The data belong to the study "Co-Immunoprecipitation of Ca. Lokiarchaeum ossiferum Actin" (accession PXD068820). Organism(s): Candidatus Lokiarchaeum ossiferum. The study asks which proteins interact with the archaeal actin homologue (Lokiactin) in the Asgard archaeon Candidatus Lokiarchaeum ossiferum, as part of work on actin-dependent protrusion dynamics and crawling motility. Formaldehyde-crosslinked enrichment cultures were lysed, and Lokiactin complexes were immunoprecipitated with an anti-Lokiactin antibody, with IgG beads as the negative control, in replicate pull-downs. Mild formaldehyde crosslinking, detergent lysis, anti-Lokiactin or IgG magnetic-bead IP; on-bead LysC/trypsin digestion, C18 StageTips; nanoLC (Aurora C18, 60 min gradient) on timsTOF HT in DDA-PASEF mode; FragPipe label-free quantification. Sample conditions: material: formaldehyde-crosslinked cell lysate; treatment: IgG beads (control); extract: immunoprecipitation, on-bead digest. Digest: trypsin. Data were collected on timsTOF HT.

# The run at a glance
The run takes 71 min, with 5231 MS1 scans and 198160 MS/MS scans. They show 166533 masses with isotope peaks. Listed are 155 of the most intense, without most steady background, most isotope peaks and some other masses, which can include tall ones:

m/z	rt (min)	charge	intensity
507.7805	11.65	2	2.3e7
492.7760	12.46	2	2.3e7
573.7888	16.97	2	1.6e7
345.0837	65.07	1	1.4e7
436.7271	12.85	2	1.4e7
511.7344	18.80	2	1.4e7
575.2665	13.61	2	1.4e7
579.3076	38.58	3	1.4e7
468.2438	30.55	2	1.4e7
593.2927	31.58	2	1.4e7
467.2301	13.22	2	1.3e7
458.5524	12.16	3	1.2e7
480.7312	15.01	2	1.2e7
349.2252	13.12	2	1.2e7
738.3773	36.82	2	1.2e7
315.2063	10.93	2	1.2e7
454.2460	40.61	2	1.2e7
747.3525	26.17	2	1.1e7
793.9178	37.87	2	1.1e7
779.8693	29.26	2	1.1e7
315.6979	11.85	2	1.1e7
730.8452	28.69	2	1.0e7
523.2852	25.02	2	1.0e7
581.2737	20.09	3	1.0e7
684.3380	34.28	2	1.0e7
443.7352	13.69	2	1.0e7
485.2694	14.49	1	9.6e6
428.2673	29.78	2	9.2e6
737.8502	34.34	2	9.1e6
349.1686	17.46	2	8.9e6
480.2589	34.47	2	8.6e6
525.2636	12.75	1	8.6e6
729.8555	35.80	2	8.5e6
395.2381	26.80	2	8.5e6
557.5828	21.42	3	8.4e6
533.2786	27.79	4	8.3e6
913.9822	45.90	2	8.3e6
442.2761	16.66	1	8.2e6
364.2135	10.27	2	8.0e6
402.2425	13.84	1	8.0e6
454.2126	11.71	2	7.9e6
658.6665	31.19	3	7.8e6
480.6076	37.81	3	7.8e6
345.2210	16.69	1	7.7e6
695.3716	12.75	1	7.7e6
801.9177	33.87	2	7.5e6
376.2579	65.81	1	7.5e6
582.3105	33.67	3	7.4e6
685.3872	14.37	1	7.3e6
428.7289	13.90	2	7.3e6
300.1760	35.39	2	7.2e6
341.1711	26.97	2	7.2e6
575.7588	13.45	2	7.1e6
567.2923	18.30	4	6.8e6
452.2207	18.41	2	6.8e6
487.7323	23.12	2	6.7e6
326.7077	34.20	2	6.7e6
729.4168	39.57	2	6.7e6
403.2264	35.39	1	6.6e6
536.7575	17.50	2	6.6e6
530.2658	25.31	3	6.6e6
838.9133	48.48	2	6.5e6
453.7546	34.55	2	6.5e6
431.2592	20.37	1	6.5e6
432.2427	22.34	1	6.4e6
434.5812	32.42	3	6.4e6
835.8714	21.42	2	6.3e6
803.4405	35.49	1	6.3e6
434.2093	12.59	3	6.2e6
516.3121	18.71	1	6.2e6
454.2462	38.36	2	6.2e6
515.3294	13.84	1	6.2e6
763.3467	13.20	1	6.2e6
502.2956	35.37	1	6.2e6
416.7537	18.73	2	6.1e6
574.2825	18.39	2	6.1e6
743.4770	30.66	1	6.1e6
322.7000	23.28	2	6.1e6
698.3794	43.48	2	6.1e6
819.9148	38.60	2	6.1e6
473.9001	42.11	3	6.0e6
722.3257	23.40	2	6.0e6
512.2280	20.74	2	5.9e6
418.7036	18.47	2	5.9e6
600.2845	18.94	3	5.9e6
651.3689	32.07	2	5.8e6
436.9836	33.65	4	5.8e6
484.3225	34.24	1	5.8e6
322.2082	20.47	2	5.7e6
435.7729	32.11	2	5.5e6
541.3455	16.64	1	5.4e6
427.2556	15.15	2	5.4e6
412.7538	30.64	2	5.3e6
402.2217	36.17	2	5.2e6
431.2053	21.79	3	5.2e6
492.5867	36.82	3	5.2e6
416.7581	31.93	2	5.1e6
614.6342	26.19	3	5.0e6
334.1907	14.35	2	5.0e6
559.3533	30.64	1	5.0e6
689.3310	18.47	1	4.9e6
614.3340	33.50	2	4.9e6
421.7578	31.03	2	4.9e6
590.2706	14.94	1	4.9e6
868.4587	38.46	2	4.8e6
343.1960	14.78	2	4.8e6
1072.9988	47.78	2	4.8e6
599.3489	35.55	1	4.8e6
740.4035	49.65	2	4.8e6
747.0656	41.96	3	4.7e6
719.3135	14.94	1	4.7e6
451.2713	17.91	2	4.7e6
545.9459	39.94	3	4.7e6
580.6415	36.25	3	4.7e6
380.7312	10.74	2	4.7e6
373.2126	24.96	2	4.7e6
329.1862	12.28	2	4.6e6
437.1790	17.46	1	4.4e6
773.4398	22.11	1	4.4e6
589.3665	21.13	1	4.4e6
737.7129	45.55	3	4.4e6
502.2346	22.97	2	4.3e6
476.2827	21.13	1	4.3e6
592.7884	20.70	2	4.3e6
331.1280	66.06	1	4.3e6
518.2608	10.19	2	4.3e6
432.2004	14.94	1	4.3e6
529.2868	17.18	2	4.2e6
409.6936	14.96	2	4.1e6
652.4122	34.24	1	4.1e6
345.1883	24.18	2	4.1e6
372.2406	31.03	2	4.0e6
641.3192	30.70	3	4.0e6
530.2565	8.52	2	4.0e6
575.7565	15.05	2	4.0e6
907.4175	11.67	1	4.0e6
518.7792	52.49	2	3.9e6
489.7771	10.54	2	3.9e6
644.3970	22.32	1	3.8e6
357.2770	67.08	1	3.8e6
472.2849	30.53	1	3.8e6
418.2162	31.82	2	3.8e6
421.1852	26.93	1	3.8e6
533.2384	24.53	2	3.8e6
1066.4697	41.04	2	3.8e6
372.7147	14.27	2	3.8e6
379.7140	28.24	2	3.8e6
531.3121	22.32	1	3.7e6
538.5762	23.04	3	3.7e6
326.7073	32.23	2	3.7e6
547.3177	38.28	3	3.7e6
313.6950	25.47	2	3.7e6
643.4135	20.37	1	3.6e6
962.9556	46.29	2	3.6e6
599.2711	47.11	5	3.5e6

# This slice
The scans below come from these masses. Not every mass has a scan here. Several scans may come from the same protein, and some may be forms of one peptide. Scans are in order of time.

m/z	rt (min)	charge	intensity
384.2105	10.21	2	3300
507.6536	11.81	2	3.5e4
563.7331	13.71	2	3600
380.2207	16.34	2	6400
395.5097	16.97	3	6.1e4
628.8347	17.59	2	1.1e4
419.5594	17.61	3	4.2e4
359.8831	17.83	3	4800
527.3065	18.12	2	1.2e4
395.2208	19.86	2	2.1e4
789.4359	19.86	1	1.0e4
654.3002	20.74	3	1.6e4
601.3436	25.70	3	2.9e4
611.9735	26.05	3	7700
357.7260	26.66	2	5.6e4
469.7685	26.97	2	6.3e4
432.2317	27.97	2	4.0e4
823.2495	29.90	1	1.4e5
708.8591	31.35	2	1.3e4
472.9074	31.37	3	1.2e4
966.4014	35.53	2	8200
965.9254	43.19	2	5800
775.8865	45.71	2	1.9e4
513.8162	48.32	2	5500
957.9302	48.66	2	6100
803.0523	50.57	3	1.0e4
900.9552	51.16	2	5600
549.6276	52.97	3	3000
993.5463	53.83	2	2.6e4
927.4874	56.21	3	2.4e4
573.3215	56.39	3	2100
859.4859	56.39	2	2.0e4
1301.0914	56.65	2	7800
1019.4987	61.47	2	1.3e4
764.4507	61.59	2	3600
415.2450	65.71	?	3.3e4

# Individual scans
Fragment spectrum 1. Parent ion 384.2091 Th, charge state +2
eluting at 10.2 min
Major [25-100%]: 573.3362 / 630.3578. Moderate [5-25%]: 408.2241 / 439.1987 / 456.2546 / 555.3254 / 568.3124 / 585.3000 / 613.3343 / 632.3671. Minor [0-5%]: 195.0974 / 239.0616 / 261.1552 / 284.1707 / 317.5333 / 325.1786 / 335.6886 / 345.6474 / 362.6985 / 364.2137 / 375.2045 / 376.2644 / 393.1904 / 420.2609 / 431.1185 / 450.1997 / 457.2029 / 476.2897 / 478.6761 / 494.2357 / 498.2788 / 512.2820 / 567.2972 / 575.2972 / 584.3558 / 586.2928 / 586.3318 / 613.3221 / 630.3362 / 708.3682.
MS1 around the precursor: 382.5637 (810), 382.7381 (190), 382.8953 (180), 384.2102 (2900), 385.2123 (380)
Peptide candidates:
* HGPTTVR (confidence 99%)
Source protein: 50S ribosomal protein L15e (NEF87_002827, A0ABY6HUK7)
Peaks accounted for:
precursor-H2O²⁺	375.2045
b4	393.1904
b5	494.2357
y5-H2O	555.3254
y5	573.3362
b6-H2O	575.2972
y6-NH3	613.3343
y6	630.3578

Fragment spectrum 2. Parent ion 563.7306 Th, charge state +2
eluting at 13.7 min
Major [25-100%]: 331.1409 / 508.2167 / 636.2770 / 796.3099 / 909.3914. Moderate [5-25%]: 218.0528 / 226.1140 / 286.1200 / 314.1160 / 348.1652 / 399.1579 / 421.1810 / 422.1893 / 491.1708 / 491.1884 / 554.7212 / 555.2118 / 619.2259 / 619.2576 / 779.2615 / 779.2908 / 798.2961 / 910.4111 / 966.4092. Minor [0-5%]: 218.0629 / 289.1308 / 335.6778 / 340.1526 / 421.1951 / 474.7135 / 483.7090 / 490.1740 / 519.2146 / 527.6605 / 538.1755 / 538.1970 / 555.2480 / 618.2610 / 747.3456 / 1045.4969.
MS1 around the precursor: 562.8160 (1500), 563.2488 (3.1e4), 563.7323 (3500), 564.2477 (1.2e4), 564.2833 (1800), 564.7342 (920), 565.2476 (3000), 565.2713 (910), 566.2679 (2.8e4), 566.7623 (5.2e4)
Peptide candidates:
* C(cam)GLC(cam)QSNC(cam)K (confidence 99%)
Source protein: 4Fe-4S ferredoxin-type domain-containing protein (NEF87_001208, A0ABY6HN34)
Peaks accounted for:
b2	218.0629
y2-H2O	289.1308
b3	331.1409
y3	421.1810
y8-H2O²⁺	474.7135
y8²⁺	483.7090
b4	491.1708
y4-NH3	491.1884
y4	508.2167
precursor-H2O²⁺	554.7212
precursor-NH3²⁺	555.2118
y5-H2O	618.2610
b5	619.2259
y5-NH3	619.2576
y5	636.2770
y6-NH3	779.2908
y6	796.3099
y7	909.3914
y8	966.4092

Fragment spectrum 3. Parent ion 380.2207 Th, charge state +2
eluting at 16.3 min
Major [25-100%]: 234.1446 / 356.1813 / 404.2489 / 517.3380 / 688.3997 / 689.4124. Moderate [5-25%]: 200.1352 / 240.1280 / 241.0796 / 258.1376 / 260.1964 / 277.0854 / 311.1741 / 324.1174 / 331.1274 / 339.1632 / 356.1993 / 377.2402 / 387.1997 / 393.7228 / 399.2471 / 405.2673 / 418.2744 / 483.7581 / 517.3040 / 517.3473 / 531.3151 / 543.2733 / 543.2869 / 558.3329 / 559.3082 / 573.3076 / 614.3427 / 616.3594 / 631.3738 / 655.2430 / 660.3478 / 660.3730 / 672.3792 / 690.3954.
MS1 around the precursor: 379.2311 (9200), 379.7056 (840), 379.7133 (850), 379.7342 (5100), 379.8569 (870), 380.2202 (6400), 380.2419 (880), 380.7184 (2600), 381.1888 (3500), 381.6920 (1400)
Peptide candidates:
* AGNLAVSK (confidence 98%)
Source protein: 50S ribosomal protein L15e (NEF87_002827, A0ABY6HUK7)
Peaks accounted for:
y2	234.1446
b4-NH3	339.1632
b4	356.1993
y4	404.2489
y5	517.3380
y6-NH3	614.3427
y6	631.3738
y7	688.3997

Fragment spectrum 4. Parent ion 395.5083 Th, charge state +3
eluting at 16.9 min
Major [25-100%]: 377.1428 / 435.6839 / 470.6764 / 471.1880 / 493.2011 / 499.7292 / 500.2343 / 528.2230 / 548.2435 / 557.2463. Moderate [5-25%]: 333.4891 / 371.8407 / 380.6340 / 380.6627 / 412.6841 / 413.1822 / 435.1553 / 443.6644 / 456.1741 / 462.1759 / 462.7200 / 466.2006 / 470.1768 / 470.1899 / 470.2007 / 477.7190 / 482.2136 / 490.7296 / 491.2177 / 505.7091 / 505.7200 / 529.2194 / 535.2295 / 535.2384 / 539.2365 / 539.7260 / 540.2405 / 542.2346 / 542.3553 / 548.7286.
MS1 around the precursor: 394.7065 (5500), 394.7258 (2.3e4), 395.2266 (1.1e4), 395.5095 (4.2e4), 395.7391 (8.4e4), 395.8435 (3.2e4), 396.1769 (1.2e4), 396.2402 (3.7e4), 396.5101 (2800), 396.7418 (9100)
Peptide candidates: not identified

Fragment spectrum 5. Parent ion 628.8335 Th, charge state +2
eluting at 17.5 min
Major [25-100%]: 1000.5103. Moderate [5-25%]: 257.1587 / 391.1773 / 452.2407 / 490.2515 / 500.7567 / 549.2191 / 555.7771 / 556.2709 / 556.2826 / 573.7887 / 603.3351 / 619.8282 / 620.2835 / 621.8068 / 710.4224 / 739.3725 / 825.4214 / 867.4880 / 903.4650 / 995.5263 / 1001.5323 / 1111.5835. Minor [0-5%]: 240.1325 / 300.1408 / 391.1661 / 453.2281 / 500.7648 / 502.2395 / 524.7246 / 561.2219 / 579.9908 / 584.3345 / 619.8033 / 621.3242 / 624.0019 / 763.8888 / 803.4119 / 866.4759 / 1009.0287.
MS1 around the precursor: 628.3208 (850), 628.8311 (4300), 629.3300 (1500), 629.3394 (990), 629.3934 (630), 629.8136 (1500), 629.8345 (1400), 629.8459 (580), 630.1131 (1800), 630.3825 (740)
Peptide candidates:
* KQPHYIVEDK (confidence 99%)
Source protein: 4Fe-4S ferredoxin-type domain-containing protein (NEF87_001208, A0ABY6HN34)
Peaks accounted for:
b2-NH3	240.1325
b2	257.1587
y3	391.1773
y7²⁺	452.2407
y4	490.2515
y8²⁺	500.7567
b9²⁺	555.7771
y9-NH3²⁺	556.2709
y5	603.3351
precursor-H2O²⁺	619.8282
internal-PHYIVE	739.3725
b7	866.4759
y7	903.4650
b8	995.5263
y8	1000.5103

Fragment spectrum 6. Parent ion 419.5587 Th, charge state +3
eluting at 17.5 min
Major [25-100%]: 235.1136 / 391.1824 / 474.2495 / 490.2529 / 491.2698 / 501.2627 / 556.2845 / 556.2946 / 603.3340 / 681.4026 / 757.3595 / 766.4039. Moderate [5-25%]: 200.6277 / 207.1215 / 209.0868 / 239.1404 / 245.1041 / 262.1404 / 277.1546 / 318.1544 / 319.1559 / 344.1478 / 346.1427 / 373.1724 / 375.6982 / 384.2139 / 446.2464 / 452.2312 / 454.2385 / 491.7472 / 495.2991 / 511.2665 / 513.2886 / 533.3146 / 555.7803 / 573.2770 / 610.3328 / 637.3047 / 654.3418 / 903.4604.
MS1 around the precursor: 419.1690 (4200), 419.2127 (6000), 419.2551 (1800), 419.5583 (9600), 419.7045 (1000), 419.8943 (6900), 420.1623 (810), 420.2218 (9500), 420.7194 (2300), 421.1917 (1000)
Same neutral mass as scan 5, in a different charge state and at about the same time. Shared peaks include that scan's b9²⁺, y3, y4, y5, y7 and y7²⁺.
Peptide candidates:
* KQPHYIVEDK (confidence 99%)
Source protein: 4Fe-4S ferredoxin-type domain-containing protein (NEF87_001208, A0ABY6HN34)
Peaks accounted for:
y2	262.1404
internal-YI	277.1546
b5-NH3²⁺	319.1559
internal-VED	344.1478
y3-H2O	373.1724
b6-NH3²⁺	375.6982
b6²⁺	384.2139
y3	391.1824
y7²⁺	452.2312
b4-NH3	474.2495
y4	490.2529
b4	491.2698
y8-H2O²⁺	491.7472
internal-PHYI	511.2665
b9²⁺	555.7803
y9-NH3²⁺	556.2845
y5	603.3340
internal-PHYIV	610.3328
b5-NH3	637.3047
b5	654.3418
y6	766.4039
y7	903.4604

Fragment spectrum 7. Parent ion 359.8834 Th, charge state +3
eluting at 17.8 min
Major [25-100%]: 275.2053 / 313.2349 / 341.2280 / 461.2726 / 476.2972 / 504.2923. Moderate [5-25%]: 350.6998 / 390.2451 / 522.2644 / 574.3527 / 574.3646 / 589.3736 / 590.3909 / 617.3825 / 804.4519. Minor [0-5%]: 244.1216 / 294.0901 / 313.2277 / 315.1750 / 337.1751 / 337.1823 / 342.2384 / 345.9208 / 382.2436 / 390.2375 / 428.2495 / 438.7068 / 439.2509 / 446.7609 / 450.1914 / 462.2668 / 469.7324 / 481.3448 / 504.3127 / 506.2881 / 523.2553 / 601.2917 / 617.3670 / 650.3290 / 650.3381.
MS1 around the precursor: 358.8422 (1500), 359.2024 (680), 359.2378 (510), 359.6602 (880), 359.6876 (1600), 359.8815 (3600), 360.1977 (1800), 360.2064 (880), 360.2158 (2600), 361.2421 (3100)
Peptide candidates:
* RALYIADKK (confidence 99%)
Source protein: 50S ribosomal protein L10e (NEF87_000099, A0ABY6HMU7)
Peaks accounted for:
y2	275.2053
a3	313.2349
b3	341.2280
y3	390.2375
internal-IADK	428.2495
y4	461.2726
a4	476.2972
b4	504.2923
y5	574.3527
b5	617.3825

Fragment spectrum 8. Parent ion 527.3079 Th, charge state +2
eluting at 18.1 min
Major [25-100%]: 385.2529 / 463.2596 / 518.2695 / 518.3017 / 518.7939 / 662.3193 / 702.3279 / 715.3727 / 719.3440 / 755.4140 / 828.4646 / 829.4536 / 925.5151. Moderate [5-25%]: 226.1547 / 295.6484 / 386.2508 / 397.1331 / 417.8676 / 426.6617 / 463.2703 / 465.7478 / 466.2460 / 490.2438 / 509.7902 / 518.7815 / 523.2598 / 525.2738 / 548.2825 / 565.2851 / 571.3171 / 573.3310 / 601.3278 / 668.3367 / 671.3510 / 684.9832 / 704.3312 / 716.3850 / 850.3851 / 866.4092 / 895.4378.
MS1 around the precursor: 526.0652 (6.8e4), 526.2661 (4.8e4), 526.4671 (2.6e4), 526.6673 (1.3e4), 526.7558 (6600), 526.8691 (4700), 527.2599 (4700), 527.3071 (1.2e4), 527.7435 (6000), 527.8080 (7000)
Peptide candidates:
* KPINSEPIR (confidence 99%)
Source protein: DNA topoisomerase (ATP-hydrolyzing) (NEF87_004584, A0ABY6I0S3)
Peaks accounted for:
b2	226.1547
y3	385.2529
y8²⁺	463.2596
precursor-H2O²⁺	518.3017
precursor-NH3²⁺	518.7939
y5	601.3278
y6	715.3727
y7	828.4646
y8	925.5151

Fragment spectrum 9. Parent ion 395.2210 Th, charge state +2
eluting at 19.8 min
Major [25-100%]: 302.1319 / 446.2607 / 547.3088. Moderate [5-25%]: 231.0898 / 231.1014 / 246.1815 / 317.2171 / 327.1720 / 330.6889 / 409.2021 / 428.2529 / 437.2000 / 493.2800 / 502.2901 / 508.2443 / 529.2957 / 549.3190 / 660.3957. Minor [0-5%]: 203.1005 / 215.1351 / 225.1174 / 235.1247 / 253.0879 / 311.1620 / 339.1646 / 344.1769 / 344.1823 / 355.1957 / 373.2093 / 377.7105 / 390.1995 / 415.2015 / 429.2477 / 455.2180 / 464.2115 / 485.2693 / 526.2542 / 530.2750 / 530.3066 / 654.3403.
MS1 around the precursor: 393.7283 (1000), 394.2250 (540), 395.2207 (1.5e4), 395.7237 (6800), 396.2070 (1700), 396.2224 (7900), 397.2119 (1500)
Peptide candidates:
* ELTEAVK (confidence 99%)
Source protein: Small ribosomal subunit protein uS3 (rps3, A0ABY6HWR7)
Peaks accounted for:
y2	246.1815
y3	317.2171
b3	344.1823
y4-H2O	428.2529
y4	446.2607
b4-H2O	455.2180
b5-H2O	526.2542
y5-H2O	529.2957
y5	547.3088
y6	660.3957

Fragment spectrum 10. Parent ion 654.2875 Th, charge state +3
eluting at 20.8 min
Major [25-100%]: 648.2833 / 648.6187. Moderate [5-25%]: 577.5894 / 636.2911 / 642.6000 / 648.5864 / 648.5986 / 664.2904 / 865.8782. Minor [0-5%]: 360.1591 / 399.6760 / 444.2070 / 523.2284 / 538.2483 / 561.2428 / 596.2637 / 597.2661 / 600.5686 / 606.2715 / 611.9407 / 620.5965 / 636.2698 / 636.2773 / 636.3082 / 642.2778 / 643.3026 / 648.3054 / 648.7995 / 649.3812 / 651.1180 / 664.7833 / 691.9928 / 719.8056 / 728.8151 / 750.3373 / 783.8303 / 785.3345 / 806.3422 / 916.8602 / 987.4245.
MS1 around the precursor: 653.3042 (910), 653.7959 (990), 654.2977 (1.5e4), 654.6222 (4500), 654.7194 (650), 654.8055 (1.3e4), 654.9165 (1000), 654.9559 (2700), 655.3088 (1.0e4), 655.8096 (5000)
Peptide candidates:
* ETFQQHDTSHNSESWK (confidence 90%)
Source protein: 50S ribosomal protein L15e (NEF87_002827, A0ABY6HUK7)
Peaks accounted for:
b3-H2O	360.1591
y7²⁺	444.2070
y9²⁺	538.2483
y14³⁺	577.5894
b10-H2O²⁺	597.2661
b10²⁺	606.2715
y5	636.2911
precursor-H2O³⁺	648.2833
precursor-NH3³⁺	648.6187
y11²⁺	664.2904
y12-NH3²⁺	719.8056
y6	750.3373
y13-NH3²⁺	783.8303
y14²⁺	865.8782
b8	987.4245

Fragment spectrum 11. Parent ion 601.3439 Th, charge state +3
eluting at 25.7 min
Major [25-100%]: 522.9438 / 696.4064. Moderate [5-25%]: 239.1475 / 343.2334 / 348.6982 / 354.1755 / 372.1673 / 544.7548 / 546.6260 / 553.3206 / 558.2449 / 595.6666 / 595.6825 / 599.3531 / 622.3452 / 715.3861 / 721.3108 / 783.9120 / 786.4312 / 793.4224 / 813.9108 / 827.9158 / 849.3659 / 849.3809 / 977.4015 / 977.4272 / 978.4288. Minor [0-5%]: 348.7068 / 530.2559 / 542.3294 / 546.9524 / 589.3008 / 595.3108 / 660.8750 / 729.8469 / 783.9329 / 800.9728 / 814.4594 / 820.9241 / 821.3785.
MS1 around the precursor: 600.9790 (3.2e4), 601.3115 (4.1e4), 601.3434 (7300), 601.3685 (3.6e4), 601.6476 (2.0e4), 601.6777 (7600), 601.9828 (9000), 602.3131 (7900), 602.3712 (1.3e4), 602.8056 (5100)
Peptide candidates: not identified

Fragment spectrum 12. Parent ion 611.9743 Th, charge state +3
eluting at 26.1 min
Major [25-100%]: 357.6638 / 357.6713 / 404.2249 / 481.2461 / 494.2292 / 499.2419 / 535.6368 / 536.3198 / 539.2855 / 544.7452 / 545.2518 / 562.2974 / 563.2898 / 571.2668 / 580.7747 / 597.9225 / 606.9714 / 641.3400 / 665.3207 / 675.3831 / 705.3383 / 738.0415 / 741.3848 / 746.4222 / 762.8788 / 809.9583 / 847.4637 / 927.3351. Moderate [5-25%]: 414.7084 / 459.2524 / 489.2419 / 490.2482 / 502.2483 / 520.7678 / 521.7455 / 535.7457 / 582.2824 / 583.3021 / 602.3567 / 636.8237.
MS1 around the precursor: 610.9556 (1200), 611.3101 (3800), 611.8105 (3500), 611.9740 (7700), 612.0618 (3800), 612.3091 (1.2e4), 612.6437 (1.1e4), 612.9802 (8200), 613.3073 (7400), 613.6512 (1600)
Peptide candidates:
* AAHAHPELC(cam)TAIGTQTR (confidence 90%)
Source protein: Inositol 2-dehydrogenase/D-chiro-inositol 3-dehydrogenase (NEF87_002885, A0ABY6HSV7)
Peaks accounted for:
b7²⁺	357.6713
y3	404.2249
b9²⁺	494.2292
b10-H2O²⁺	535.7457
b10²⁺	544.7452
y5	562.2974
b11-H2O²⁺	571.2668
b12²⁺	636.8237
b13²⁺	665.3207
y6	675.3831
y7	746.4222
y8	847.4637

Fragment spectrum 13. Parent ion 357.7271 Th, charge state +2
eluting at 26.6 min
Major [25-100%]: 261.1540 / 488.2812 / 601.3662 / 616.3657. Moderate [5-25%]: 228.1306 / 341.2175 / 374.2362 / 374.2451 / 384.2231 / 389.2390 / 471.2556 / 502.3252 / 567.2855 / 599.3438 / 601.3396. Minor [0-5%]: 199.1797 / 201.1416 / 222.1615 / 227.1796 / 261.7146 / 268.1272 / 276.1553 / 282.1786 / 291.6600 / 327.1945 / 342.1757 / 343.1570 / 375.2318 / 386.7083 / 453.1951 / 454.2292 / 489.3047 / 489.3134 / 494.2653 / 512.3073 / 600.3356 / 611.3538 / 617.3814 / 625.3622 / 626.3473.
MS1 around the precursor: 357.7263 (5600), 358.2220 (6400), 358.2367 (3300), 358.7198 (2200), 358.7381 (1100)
Peptide candidates:
* IINIGGK (confidence 95%)
Source protein: 4Fe-4S ferredoxin-type domain-containing protein (NEF87_001208, A0ABY6HN34)
Peaks accounted for:
a2	199.1797
b2	227.1796
y3	261.1540
b3	341.2175
internal-NIGG	342.1757
y4	374.2362
y5-NH3	471.2556
y5	488.2812
y6	601.3662

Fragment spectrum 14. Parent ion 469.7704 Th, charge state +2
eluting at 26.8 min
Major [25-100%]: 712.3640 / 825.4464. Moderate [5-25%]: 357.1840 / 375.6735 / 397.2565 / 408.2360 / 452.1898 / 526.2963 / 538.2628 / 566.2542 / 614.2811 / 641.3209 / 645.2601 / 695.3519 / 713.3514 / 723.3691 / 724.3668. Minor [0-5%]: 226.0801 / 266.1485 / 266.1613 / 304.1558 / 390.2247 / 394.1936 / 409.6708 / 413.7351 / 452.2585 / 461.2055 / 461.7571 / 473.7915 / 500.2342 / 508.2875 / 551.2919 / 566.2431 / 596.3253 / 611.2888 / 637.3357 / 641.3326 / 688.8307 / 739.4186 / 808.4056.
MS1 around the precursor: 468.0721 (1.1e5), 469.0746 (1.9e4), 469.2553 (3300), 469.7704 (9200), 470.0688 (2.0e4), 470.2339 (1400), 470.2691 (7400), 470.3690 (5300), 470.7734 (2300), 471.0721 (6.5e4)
Peptide candidates:
* LLADELHK (confidence 99%)
Source protein: DNA topoisomerase (ATP-hydrolyzing) (NEF87_004584, A0ABY6I0S3)
Peaks accounted for:
y2-H2O	266.1613
y3	397.2565
y4-H2O	508.2875
y4	526.2963
y5	641.3209
y6	712.3640
y7	825.4464

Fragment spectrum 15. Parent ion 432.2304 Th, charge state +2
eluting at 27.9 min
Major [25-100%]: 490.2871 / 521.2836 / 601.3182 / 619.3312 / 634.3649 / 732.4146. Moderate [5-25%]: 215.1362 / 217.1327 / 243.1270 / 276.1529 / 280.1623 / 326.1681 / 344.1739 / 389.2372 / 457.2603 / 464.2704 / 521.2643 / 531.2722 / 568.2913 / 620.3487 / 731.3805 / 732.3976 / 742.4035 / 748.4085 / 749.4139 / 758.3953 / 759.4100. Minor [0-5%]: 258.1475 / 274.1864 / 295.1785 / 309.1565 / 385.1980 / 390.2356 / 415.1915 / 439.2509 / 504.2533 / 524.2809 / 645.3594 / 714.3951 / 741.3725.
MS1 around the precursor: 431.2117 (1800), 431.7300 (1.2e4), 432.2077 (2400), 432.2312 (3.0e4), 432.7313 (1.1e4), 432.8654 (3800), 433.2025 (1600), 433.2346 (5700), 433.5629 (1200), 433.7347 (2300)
Peptide candidates:
* MLETLEK (confidence 98%)
Source protein: 4Fe-4S ferredoxin-type domain-containing protein (NEF87_001208, A0ABY6HN34)
Peaks accounted for:
a2	217.1327
y2-H2O	258.1475
y2	276.1529
y3	389.2372
y4	490.2871
y5-H2O	601.3182
y5	619.3312
y6-H2O	714.3951
y6	732.4146

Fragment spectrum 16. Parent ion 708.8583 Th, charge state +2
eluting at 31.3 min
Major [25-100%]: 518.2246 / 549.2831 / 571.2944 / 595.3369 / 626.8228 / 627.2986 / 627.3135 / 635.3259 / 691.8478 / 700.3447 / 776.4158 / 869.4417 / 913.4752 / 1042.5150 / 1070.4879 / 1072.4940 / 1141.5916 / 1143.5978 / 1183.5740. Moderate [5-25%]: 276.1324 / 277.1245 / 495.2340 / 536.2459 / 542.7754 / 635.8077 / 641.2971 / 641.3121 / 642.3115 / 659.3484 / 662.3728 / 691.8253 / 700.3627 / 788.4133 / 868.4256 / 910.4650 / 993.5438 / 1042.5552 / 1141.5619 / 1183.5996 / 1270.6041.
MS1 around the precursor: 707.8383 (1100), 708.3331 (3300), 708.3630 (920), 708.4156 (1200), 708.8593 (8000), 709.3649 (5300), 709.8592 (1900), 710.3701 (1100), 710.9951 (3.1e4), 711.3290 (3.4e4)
Peptide candidates:
* FQVEHNISDISK (confidence 99%)
Source protein: DNA topoisomerase (ATP-hydrolyzing) (NEF87_004584, A0ABY6I0S3)
Peaks accounted for:
b2	276.1324
y5	549.2831
y10²⁺	571.2944
b11-NH3²⁺	627.2986
y11²⁺	635.3259
b11²⁺	635.8077
b5	641.2971
y6	662.3728
precursor-NH3²⁺	700.3447
y7	776.4158
b7	868.4256
y8	913.4752
y9	1042.5150
b9	1070.4879
y10	1141.5916
b10	1183.5740
b11	1270.6041

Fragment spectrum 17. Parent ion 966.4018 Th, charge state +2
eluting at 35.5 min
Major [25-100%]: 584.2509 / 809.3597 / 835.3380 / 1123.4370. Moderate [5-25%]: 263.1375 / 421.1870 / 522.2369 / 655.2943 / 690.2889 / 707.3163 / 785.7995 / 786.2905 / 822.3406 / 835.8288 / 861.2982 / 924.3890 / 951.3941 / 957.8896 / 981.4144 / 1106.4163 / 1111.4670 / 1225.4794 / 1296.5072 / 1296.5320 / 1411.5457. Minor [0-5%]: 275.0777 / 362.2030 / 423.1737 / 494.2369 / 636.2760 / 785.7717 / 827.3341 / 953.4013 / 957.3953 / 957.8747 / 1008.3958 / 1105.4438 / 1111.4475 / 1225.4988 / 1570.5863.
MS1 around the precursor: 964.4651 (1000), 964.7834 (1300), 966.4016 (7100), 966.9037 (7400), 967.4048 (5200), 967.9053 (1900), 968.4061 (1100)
Peptide candidates:
* YIIMN(deam)ADEGDPGAFM(ox)DR (confidence 80%)
* YIIMN(deam)ADEGDP(ox)GAFMDR (confidence 15%)
Source protein: 4Fe-4S ferredoxin-type domain-containing protein (NEF87_001208, A0ABY6HN34)
Peaks accounted for (first sequence):
y4	584.2509
y5	655.2943
y7	809.3597
y8	924.3890
precursor-H2O²⁺	957.3953
precursor-NH3²⁺	957.8896
y9	981.4144
b10-H2O	1105.4438
y11	1225.4794
y12	1296.5072
y13	1411.5457

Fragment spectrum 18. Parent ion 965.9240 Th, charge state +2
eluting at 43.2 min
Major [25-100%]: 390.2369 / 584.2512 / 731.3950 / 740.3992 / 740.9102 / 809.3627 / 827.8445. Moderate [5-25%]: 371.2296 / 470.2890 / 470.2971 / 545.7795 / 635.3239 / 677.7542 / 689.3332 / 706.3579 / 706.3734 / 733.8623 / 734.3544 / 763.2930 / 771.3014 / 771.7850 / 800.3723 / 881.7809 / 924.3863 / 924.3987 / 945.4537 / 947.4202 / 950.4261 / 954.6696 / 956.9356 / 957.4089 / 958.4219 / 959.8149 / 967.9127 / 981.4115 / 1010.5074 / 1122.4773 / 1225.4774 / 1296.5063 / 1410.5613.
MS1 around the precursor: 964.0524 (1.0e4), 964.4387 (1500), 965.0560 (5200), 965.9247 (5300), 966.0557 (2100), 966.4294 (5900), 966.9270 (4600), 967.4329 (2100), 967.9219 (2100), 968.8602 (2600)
Peptide candidates:
* YIIMNADEGDPGAFM(ox)DR (confidence 99%)
Source protein: 4Fe-4S ferredoxin-type domain-containing protein (NEF87_001208, A0ABY6HN34)
Peaks accounted for:
b3	390.2369
y4	584.2512
b5	635.3239
b6-NH3	689.3332
b6	706.3579
y14²⁺	771.3014
y7	809.3627
y15²⁺	827.8445
y8	924.3863
b8	950.4261
precursor-NH3²⁺	957.4089
y9	981.4115
b10	1122.4773
y11	1225.4774
y12	1296.5063
y13	1410.5613

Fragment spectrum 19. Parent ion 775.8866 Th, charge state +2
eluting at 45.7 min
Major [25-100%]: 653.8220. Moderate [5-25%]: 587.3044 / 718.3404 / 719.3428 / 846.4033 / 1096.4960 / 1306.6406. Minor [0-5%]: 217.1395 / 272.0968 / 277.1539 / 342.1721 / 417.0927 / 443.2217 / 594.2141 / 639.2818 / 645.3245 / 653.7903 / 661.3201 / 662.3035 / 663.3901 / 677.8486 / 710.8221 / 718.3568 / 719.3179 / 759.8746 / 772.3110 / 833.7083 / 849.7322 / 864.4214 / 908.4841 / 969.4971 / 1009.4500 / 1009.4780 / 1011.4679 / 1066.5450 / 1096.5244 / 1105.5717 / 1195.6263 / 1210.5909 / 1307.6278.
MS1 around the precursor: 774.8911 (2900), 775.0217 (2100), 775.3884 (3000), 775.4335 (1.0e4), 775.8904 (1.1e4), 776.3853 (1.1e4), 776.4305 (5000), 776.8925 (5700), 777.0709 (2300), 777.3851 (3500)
Peptide candidates:
* IMPISYQMPDEVK (confidence 99%)
Source protein: Small ribosomal subunit protein uS3 (rps3, A0ABY6HWR7)
Peaks accounted for:
a2	217.1395
y5	587.3044
y11²⁺	653.8220
y12-NH3²⁺	710.8221
y6	718.3404
y12²⁺	719.3428
y7	846.4033
y8	1009.4780
y9	1096.4960
y11	1306.6406

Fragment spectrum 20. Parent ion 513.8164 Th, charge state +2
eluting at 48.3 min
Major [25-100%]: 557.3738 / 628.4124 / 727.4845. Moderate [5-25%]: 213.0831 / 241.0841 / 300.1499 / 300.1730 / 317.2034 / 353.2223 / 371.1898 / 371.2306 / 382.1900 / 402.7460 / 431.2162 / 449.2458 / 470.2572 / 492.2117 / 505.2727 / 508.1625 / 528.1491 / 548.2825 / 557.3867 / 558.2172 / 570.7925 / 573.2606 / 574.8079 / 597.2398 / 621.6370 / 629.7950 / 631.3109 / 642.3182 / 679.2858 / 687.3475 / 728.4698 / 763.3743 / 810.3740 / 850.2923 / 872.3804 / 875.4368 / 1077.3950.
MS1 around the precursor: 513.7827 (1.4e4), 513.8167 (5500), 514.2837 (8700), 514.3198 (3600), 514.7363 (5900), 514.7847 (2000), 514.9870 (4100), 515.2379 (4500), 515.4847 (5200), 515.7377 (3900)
Peptide candidates:
* EGLVAVLAVR (confidence 90%)
Source protein: DNA topoisomerase (ATP-hydrolyzing) (NEF87_004584, A0ABY6I0S3)
Peaks accounted for:
b3	300.1499
b5	470.2572
y5	557.3738
y6	628.4124
y7	727.4845

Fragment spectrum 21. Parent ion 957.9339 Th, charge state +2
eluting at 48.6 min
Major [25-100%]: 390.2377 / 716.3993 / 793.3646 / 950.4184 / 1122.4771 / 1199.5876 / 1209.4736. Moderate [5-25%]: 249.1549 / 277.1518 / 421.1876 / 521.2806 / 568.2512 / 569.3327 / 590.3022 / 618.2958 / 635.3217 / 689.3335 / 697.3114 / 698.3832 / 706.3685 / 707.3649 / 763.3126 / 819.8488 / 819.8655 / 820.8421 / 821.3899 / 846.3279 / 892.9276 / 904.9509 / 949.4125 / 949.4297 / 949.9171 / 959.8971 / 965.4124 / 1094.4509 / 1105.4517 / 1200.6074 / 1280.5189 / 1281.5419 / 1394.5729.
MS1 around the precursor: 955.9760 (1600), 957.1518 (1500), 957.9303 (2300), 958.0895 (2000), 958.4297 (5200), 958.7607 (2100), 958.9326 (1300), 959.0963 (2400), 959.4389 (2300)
Compared with scan 18, this peptide measures about 15.98 Da lighter. Shared peaks include scan 18's b3, b5, b6, b8 and b10. Moved by the same mass: that scan's y7 to 793.3646, y9 to 965.4124, y11 to 1209.4736, y12 to 1280.5189, y13 to 1394.5729.
Peptide candidates:
* YIIMNADEGDPGAFMDR (confidence 90%)
Source protein: 4Fe-4S ferredoxin-type domain-containing protein (NEF87_001208, A0ABY6HN34)
Peaks accounted for:
a2	249.1549
b2	277.1518
b3	390.2377
y3	421.1876
b4	521.2806
y4	568.2512
b5-NH3	618.2958
b5	635.3217
b6-NH3	689.3335
b6	706.3685
y14²⁺	763.3126
y7	793.3646
y15²⁺	819.8488
b7	821.3899
precursor-NH3²⁺	949.4125
precursor-NH3²⁺+i	949.9171
b8	950.4184
y9	965.4124
y10	1094.4509
b10-NH3	1105.4517
b10	1122.4771
y11	1209.4736
y12	1280.5189
y13	1394.5729

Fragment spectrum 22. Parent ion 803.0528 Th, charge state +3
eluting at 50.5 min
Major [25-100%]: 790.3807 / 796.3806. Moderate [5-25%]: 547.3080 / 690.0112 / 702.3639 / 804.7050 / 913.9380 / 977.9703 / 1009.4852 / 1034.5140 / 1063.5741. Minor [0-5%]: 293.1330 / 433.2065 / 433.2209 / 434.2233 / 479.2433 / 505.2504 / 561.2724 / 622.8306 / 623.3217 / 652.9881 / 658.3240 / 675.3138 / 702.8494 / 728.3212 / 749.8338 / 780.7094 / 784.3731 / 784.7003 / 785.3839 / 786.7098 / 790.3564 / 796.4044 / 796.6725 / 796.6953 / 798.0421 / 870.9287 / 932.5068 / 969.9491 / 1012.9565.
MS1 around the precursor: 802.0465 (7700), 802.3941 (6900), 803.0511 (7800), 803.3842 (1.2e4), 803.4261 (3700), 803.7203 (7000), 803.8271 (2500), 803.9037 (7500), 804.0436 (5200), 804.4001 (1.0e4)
Peptide candidates: no peptide assigned

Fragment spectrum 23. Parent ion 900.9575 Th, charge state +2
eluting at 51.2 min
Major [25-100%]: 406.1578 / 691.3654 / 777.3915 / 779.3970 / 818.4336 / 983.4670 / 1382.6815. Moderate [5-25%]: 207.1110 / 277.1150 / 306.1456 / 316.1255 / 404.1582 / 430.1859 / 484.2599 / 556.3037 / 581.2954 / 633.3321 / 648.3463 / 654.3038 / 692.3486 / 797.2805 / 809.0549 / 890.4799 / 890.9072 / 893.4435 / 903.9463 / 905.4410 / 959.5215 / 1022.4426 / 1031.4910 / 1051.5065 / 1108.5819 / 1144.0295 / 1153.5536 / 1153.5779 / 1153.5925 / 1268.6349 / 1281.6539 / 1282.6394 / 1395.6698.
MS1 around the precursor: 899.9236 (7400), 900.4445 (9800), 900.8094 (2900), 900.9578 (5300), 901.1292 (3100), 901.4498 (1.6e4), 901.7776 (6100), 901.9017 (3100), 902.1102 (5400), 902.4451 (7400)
Peptide candidates:
* SFAITQGIIESYETNK (confidence 90%)
Source protein: Inositol 2-dehydrogenase/D-chiro-inositol 3-dehydrogenase (NEF87_002885, A0ABY6HSV7)
Peaks accounted for:
a2	207.1110
b3	306.1456
b6	648.3463
y5	654.3038
b8	818.4336
y8	983.4670
y10	1153.5779
y11	1281.6539
y12	1382.6815

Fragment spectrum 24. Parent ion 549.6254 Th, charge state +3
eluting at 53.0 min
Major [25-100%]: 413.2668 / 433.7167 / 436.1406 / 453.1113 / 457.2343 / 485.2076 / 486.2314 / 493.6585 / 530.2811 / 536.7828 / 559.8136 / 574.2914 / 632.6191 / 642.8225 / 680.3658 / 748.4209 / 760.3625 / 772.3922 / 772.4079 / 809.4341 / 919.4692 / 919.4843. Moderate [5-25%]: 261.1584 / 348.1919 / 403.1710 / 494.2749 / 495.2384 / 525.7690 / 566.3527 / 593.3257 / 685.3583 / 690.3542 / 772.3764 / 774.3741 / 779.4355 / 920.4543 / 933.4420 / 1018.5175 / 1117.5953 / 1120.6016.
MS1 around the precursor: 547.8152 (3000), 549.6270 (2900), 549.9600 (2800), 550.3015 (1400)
Peptide candidates:
* VSTLEVVFSSLHSGGK (confidence 99%)
Source protein: DNA topoisomerase (ATP-hydrolyzing) (NEF87_004584, A0ABY6I0S3)
Peaks accounted for:
y3	261.1584
y4	348.1919
b5	530.2811
y13²⁺	680.3658
y7	685.3583
y8	772.3922
y9	919.4692
y10	1018.5175
y11	1117.5953

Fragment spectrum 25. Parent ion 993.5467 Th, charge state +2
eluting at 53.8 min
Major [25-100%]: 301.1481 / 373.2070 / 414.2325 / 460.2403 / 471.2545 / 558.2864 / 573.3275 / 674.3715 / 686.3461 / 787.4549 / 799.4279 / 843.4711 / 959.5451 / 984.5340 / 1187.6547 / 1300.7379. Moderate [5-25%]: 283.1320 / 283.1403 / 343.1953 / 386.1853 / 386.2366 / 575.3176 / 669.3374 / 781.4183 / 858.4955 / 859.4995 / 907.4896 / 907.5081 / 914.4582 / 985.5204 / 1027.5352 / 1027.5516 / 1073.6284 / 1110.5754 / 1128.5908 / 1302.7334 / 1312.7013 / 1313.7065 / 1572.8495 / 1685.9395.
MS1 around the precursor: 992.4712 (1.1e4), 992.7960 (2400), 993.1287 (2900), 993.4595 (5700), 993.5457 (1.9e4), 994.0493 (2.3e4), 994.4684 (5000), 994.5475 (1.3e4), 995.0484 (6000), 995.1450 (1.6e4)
Peptide candidates:
* ATQIGSQIDLTAITLSPEK (confidence 99%)
Source protein: 4Fe-4S ferredoxin-type domain-containing protein (NEF87_001208, A0ABY6HN34)
Peaks accounted for:
b3-H2O	283.1403
b3	301.1481
internal-TQI	343.1953
y3	373.2070
a4	386.2366
b4	414.2325
y4	460.2403
b5	471.2545
b6	558.2864
y5	573.3275
y6	674.3715
b7	686.3461
b8-H2O	781.4183
y7	787.4549
b8	799.4279
y16²⁺	843.4711
y8	858.4955
y17²⁺	907.5081
b9	914.4582
y9	959.5451
precursor-H2O²⁺	984.5340
b10	1027.5352
b11-H2O	1110.5754
b11	1128.5908
y11	1187.6547
y12	1300.7379
b13	1312.7013
b13+i	1313.7065
y15	1572.8495
y16	1685.9395

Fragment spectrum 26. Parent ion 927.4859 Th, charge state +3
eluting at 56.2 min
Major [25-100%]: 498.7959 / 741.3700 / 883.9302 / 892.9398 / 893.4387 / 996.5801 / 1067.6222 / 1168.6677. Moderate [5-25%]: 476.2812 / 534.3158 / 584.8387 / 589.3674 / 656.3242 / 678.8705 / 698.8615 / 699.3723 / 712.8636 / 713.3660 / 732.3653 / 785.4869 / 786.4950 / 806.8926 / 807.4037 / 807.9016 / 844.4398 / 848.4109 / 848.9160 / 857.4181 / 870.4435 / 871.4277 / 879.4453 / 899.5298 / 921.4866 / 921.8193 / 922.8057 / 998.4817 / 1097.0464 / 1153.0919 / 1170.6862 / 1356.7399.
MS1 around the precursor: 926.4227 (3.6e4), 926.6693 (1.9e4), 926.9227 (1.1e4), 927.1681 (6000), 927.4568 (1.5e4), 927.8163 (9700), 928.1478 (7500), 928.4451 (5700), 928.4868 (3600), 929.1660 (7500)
Peptide candidates:
* LSHVIQDTSLC(cam)GLGMTAPNPVLSTLR (confidence 90%)
Source protein: 4Fe-4S ferredoxin-type domain-containing protein (NEF87_001208, A0ABY6HN34)
Peaks accounted for:
y4	476.2812
y9²⁺	498.7959
y10²⁺	534.3158
y11²⁺	584.8387
y5	589.3674
b12²⁺	656.3242
y13²⁺	678.8705
b13²⁺	712.8636
b13²⁺+i	713.3660
b14-H2O²⁺	732.3653
b14²⁺	741.3700
y7	785.4869
b15²⁺	806.8926
b16-H2O²⁺	848.4109
b16-NH3²⁺	848.9160
b16²⁺	857.4181
b17-H2O²⁺	883.9302
b17²⁺	892.9398
b17²⁺+i	893.4387
y8	899.5298
precursor-H2O³⁺	921.4866
precursor-NH3³⁺	921.8193
y9	996.5801
b19²⁺	998.4817
y10	1067.6222
b22²⁺	1153.0919
y11	1168.6677
y13	1356.7399

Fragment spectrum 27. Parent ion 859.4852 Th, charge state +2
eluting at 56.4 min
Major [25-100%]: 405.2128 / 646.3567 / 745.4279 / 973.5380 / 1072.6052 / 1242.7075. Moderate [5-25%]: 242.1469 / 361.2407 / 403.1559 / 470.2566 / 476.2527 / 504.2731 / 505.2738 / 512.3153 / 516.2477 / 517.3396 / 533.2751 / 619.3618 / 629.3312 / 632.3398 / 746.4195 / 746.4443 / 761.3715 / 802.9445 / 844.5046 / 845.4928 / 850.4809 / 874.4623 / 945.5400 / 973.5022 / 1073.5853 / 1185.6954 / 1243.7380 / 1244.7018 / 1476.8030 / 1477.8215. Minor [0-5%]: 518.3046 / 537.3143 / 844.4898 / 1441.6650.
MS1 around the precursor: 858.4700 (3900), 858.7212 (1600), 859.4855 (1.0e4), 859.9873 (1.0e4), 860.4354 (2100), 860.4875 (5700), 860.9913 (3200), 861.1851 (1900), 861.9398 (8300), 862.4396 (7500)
Peptide candidates:
* IQYAGLVEVPMGVTIK (confidence 99%)
Source protein: 4Fe-4S ferredoxin-type domain-containing protein (NEF87_001208, A0ABY6HN34)
Peaks accounted for:
b2	242.1469
y3	361.2407
b3	405.2128
b4	476.2527
a5	505.2738
b5-NH3	516.2477
y5	517.3396
b5	533.2751
b6-NH3	629.3312
b6	646.3567
b7	745.4279
y15²⁺	802.9445
y8	844.4898
precursor-H2O²⁺	850.4809
b8	874.4623
a9	945.5400
b9	973.5380
y10	1072.6052
y11	1185.6954
y12	1242.7075
y14	1476.8030

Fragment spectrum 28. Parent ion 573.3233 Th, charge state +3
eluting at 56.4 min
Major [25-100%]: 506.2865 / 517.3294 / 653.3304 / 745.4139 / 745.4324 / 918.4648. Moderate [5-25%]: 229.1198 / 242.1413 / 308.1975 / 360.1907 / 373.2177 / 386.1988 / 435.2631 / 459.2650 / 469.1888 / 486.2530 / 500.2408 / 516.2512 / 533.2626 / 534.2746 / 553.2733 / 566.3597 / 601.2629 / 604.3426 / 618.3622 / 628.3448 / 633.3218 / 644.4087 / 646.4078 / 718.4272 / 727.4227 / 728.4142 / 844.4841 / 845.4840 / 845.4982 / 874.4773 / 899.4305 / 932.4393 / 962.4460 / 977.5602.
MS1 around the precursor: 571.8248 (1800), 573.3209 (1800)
The same neutral mass as scan 27, in a different charge state and at about the same time. Recurring here: that scan's b5, b7, b8, y5 and y8.
Peptide candidates:
* IQYAGLVEVPMGVTIK (confidence 90%)
Source protein: 4Fe-4S ferredoxin-type domain-containing protein (NEF87_001208, A0ABY6HN34)
Peaks accounted for:
y7²⁺	373.2177
b5-NH3	516.2512
y5	517.3294
b5	533.2626
b6-H2O	628.3448
b7-H2O	727.4227
y7-NH3	728.4142
b7	745.4324
y8	844.4841
b8	874.4773

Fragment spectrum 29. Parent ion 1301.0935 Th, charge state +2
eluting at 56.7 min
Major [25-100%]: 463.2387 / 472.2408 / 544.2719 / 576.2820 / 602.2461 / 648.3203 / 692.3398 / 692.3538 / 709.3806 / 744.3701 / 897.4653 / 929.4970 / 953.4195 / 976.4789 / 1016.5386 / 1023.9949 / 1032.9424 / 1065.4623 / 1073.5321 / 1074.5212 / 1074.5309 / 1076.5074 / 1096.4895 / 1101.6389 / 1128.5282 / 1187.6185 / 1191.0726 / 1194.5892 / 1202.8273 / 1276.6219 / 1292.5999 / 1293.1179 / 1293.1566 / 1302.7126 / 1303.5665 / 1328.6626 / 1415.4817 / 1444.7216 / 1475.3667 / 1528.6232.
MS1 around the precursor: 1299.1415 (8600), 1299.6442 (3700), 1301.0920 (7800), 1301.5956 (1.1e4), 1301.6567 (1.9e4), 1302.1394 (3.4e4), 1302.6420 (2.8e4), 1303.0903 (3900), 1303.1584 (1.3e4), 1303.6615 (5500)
Peptide candidates:
* ETGAIMGSGGLVIMDESTC(cam)MVDTAR (confidence 60%)
* another sequence or form (confidence 40%)
Source protein: 4Fe-4S ferredoxin-type domain-containing protein (NEF87_001208, A0ABY6HN34), if the peptide is right
Peaks accounted for:
b5	472.2408
y5-NH3	544.2719
y6	692.3398
y8	953.4195
y20²⁺	1065.4623
b12	1073.5321
b12+i	1074.5309

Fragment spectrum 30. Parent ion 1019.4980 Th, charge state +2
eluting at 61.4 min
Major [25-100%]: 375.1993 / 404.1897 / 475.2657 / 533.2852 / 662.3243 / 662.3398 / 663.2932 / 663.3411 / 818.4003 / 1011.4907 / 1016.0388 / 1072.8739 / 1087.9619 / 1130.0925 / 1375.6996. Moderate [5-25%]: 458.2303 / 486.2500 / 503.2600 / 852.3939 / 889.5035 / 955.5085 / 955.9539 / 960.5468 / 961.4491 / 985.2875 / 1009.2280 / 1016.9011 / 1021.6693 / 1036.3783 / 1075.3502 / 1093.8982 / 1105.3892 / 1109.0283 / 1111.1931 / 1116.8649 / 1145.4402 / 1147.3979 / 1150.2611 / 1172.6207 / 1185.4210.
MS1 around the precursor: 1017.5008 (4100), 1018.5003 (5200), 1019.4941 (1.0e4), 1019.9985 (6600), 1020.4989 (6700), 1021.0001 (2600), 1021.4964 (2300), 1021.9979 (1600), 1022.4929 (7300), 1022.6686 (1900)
Peptide candidates:
* GAGAFVC(cam)GEETALIESIEGK (confidence 90%)
Source protein: 4Fe-4S ferredoxin-type domain-containing protein (NEF87_001208, A0ABY6HN34)
Peaks accounted for:
internal-GAFV	375.1993
b5	404.1897
a6	475.2657
b6	503.2600
y5	533.2852
y6	662.3398
b7	663.2932
y11-NH3	1172.6207
y13	1375.6996

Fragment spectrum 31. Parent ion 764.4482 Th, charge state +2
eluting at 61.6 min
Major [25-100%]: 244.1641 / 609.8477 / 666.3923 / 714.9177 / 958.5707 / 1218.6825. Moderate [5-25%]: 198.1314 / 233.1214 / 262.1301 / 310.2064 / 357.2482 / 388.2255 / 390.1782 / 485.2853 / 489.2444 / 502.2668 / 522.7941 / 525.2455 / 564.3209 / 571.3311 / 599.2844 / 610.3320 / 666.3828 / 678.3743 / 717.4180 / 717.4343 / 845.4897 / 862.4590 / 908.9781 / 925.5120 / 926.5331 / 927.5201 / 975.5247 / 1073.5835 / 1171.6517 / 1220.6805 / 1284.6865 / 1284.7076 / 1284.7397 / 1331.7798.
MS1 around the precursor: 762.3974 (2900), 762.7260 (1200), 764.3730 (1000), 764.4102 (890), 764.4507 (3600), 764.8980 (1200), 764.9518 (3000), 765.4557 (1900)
Peptide candidates:
* VPLPYIQNFVLPK (confidence 99%)
Source protein: 50S ribosomal protein L10e (NEF87_000099, A0ABY6HMU7)
Peaks accounted for:
y2	244.1641
b3	310.2064
y3	357.2482
internal-QNF	390.1782
internal-QNFV	489.2444
internal-PYIQ	502.2668
y10²⁺	609.8477
y11²⁺	666.3923
y12²⁺	714.9177
y6	717.4343
y7	845.4897
b8	925.5120
y8	958.5707
b10	1171.6517
y10	1218.6825
b11	1284.7397
y11	1331.7798

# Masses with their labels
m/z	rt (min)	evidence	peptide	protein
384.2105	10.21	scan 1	HGPTTVR	50S ribosomal protein L15e (A0ABY6HUK7)
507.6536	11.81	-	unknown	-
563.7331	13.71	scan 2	C(cam)GLC(cam)QSNC(cam)K	4Fe-4S ferredoxin-type domain-containing protein (A0ABY6HN34)
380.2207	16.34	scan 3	AGNLAVSK	50S ribosomal protein L15e (A0ABY6HUK7)
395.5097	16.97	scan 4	unknown	-
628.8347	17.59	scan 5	KQPHYIVEDK	4Fe-4S ferredoxin-type domain-containing protein (A0ABY6HN34)
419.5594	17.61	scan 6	KQPHYIVEDK	4Fe-4S ferredoxin-type domain-containing protein (A0ABY6HN34)
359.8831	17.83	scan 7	RALYIADKK	50S ribosomal protein L10e (A0ABY6HMU7)
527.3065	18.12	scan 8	KPINSEPIR	DNA topoisomerase (ATP-hydrolyzing) (A0ABY6I0S3)
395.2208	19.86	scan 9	ELTEAVK	rps3
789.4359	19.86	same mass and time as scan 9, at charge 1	ELTEAVK	rps3
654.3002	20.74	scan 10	ETFQQHDTSHNSESWK	50S ribosomal protein L15e (A0ABY6HUK7)
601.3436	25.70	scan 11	unknown	-
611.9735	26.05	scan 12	AAHAHPELC(cam)TAIGTQTR	Inositol 2-dehydrogenase/D-chiro-inositol 3-dehydrogenase (A0ABY6HSV7)
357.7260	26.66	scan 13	IINIGGK	4Fe-4S ferredoxin-type domain-containing protein (A0ABY6HN34)
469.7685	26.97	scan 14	LLADELHK	DNA topoisomerase (ATP-hydrolyzing) (A0ABY6I0S3)
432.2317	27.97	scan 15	MLETLEK	4Fe-4S ferredoxin-type domain-containing protein (A0ABY6HN34)
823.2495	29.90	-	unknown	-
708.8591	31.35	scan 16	FQVEHNISDISK	DNA topoisomerase (ATP-hydrolyzing) (A0ABY6I0S3)
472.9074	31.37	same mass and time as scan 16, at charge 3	FQVEHNISDISK	DNA topoisomerase (ATP-hydrolyzing) (A0ABY6I0S3)
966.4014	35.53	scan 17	YIIMN(deam)ADEGDPGAFM(ox)DR (site uncertain)	4Fe-4S ferredoxin-type domain-containing protein (A0ABY6HN34)
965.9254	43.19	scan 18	YIIMNADEGDPGAFM(ox)DR	4Fe-4S ferredoxin-type domain-containing protein (A0ABY6HN34)
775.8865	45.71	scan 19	IMPISYQMPDEVK	rps3
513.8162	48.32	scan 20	EGLVAVLAVR	DNA topoisomerase (ATP-hydrolyzing) (A0ABY6I0S3)
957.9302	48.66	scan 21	YIIMNADEGDPGAFMDR	4Fe-4S ferredoxin-type domain-containing protein (A0ABY6HN34)
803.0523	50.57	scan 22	unknown	-
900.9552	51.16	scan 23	SFAITQGIIESYETNK	Inositol 2-dehydrogenase/D-chiro-inositol 3-dehydrogenase (A0ABY6HSV7)
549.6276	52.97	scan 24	VSTLEVVFSSLHSGGK	DNA topoisomerase (ATP-hydrolyzing) (A0ABY6I0S3)
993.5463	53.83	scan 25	ATQIGSQIDLTAITLSPEK	4Fe-4S ferredoxin-type domain-containing protein (A0ABY6HN34)
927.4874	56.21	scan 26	LSHVIQDTSLC(cam)GLGMTAPNPVLSTLR	4Fe-4S ferredoxin-type domain-containing protein (A0ABY6HN34)
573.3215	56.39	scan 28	IQYAGLVEVPMGVTIK	4Fe-4S ferredoxin-type domain-containing protein (A0ABY6HN34)
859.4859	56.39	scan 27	IQYAGLVEVPMGVTIK	4Fe-4S ferredoxin-type domain-containing protein (A0ABY6HN34)
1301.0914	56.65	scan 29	ETGAIMGSGGLVIMDESTC(cam)MVDTAR (uncertain)	4Fe-4S ferredoxin-type domain-containing protein (A0ABY6HN34), if the peptide is right
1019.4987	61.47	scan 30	GAGAFVC(cam)GEETALIESIEGK	4Fe-4S ferredoxin-type domain-containing protein (A0ABY6HN34)
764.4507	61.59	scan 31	VPLPYIQNFVLPK	50S ribosomal protein L10e (A0ABY6HMU7)
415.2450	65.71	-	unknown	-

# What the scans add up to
- Scans 1, 3 and 10: 3 peptides of 50S ribosomal protein L15e (NEF87_002827, A0ABY6HUK7). These scans cover residues 15-30, 37-43 and 87-94 of its 198 residues.
- Scans 2, 5, 6, 13, 15, 17, 18, 21, 25, 26, 27, 28 and 30: 9 peptides of 4Fe-4S ferredoxin-type domain-containing protein (NEF87_001208, A0ABY6HN34). These scans cover residues 6-24, 229-245, 317-336, 371-377, 399-414, 506-512, 536-561, 614-623 and 627-635 of its 642 residues. Scan 29 may belong here too.
- Scans 7 and 31: 2 peptides of 50S ribosomal protein L10e (NEF87_000099, A0ABY6HMU7). These scans cover residues 155-163 and 184-196 of its 200 residues.
- Scans 8, 14, 16, 20 and 24: 5 peptides of DNA topoisomerase (ATP-hydrolyzing) (NEF87_004584, A0ABY6I0S3). These scans cover residues 109-124, 263-271, 346-355 and 595-614 of its 685 residues.
- Scans 9 and 19: 2 peptides of Small ribosomal subunit protein uS3 (rps3, A0ABY6HWR7). These scans cover residues 64-70 and 182-194 of its 264 residues.
- Scans 12 and 23: 2 peptides of Inositol 2-dehydrogenase/D-chiro-inositol 3-dehydrogenase (NEF87_002885, A0ABY6HSV7). These scans cover residues 117-133 and 342-357 of its 370 residues.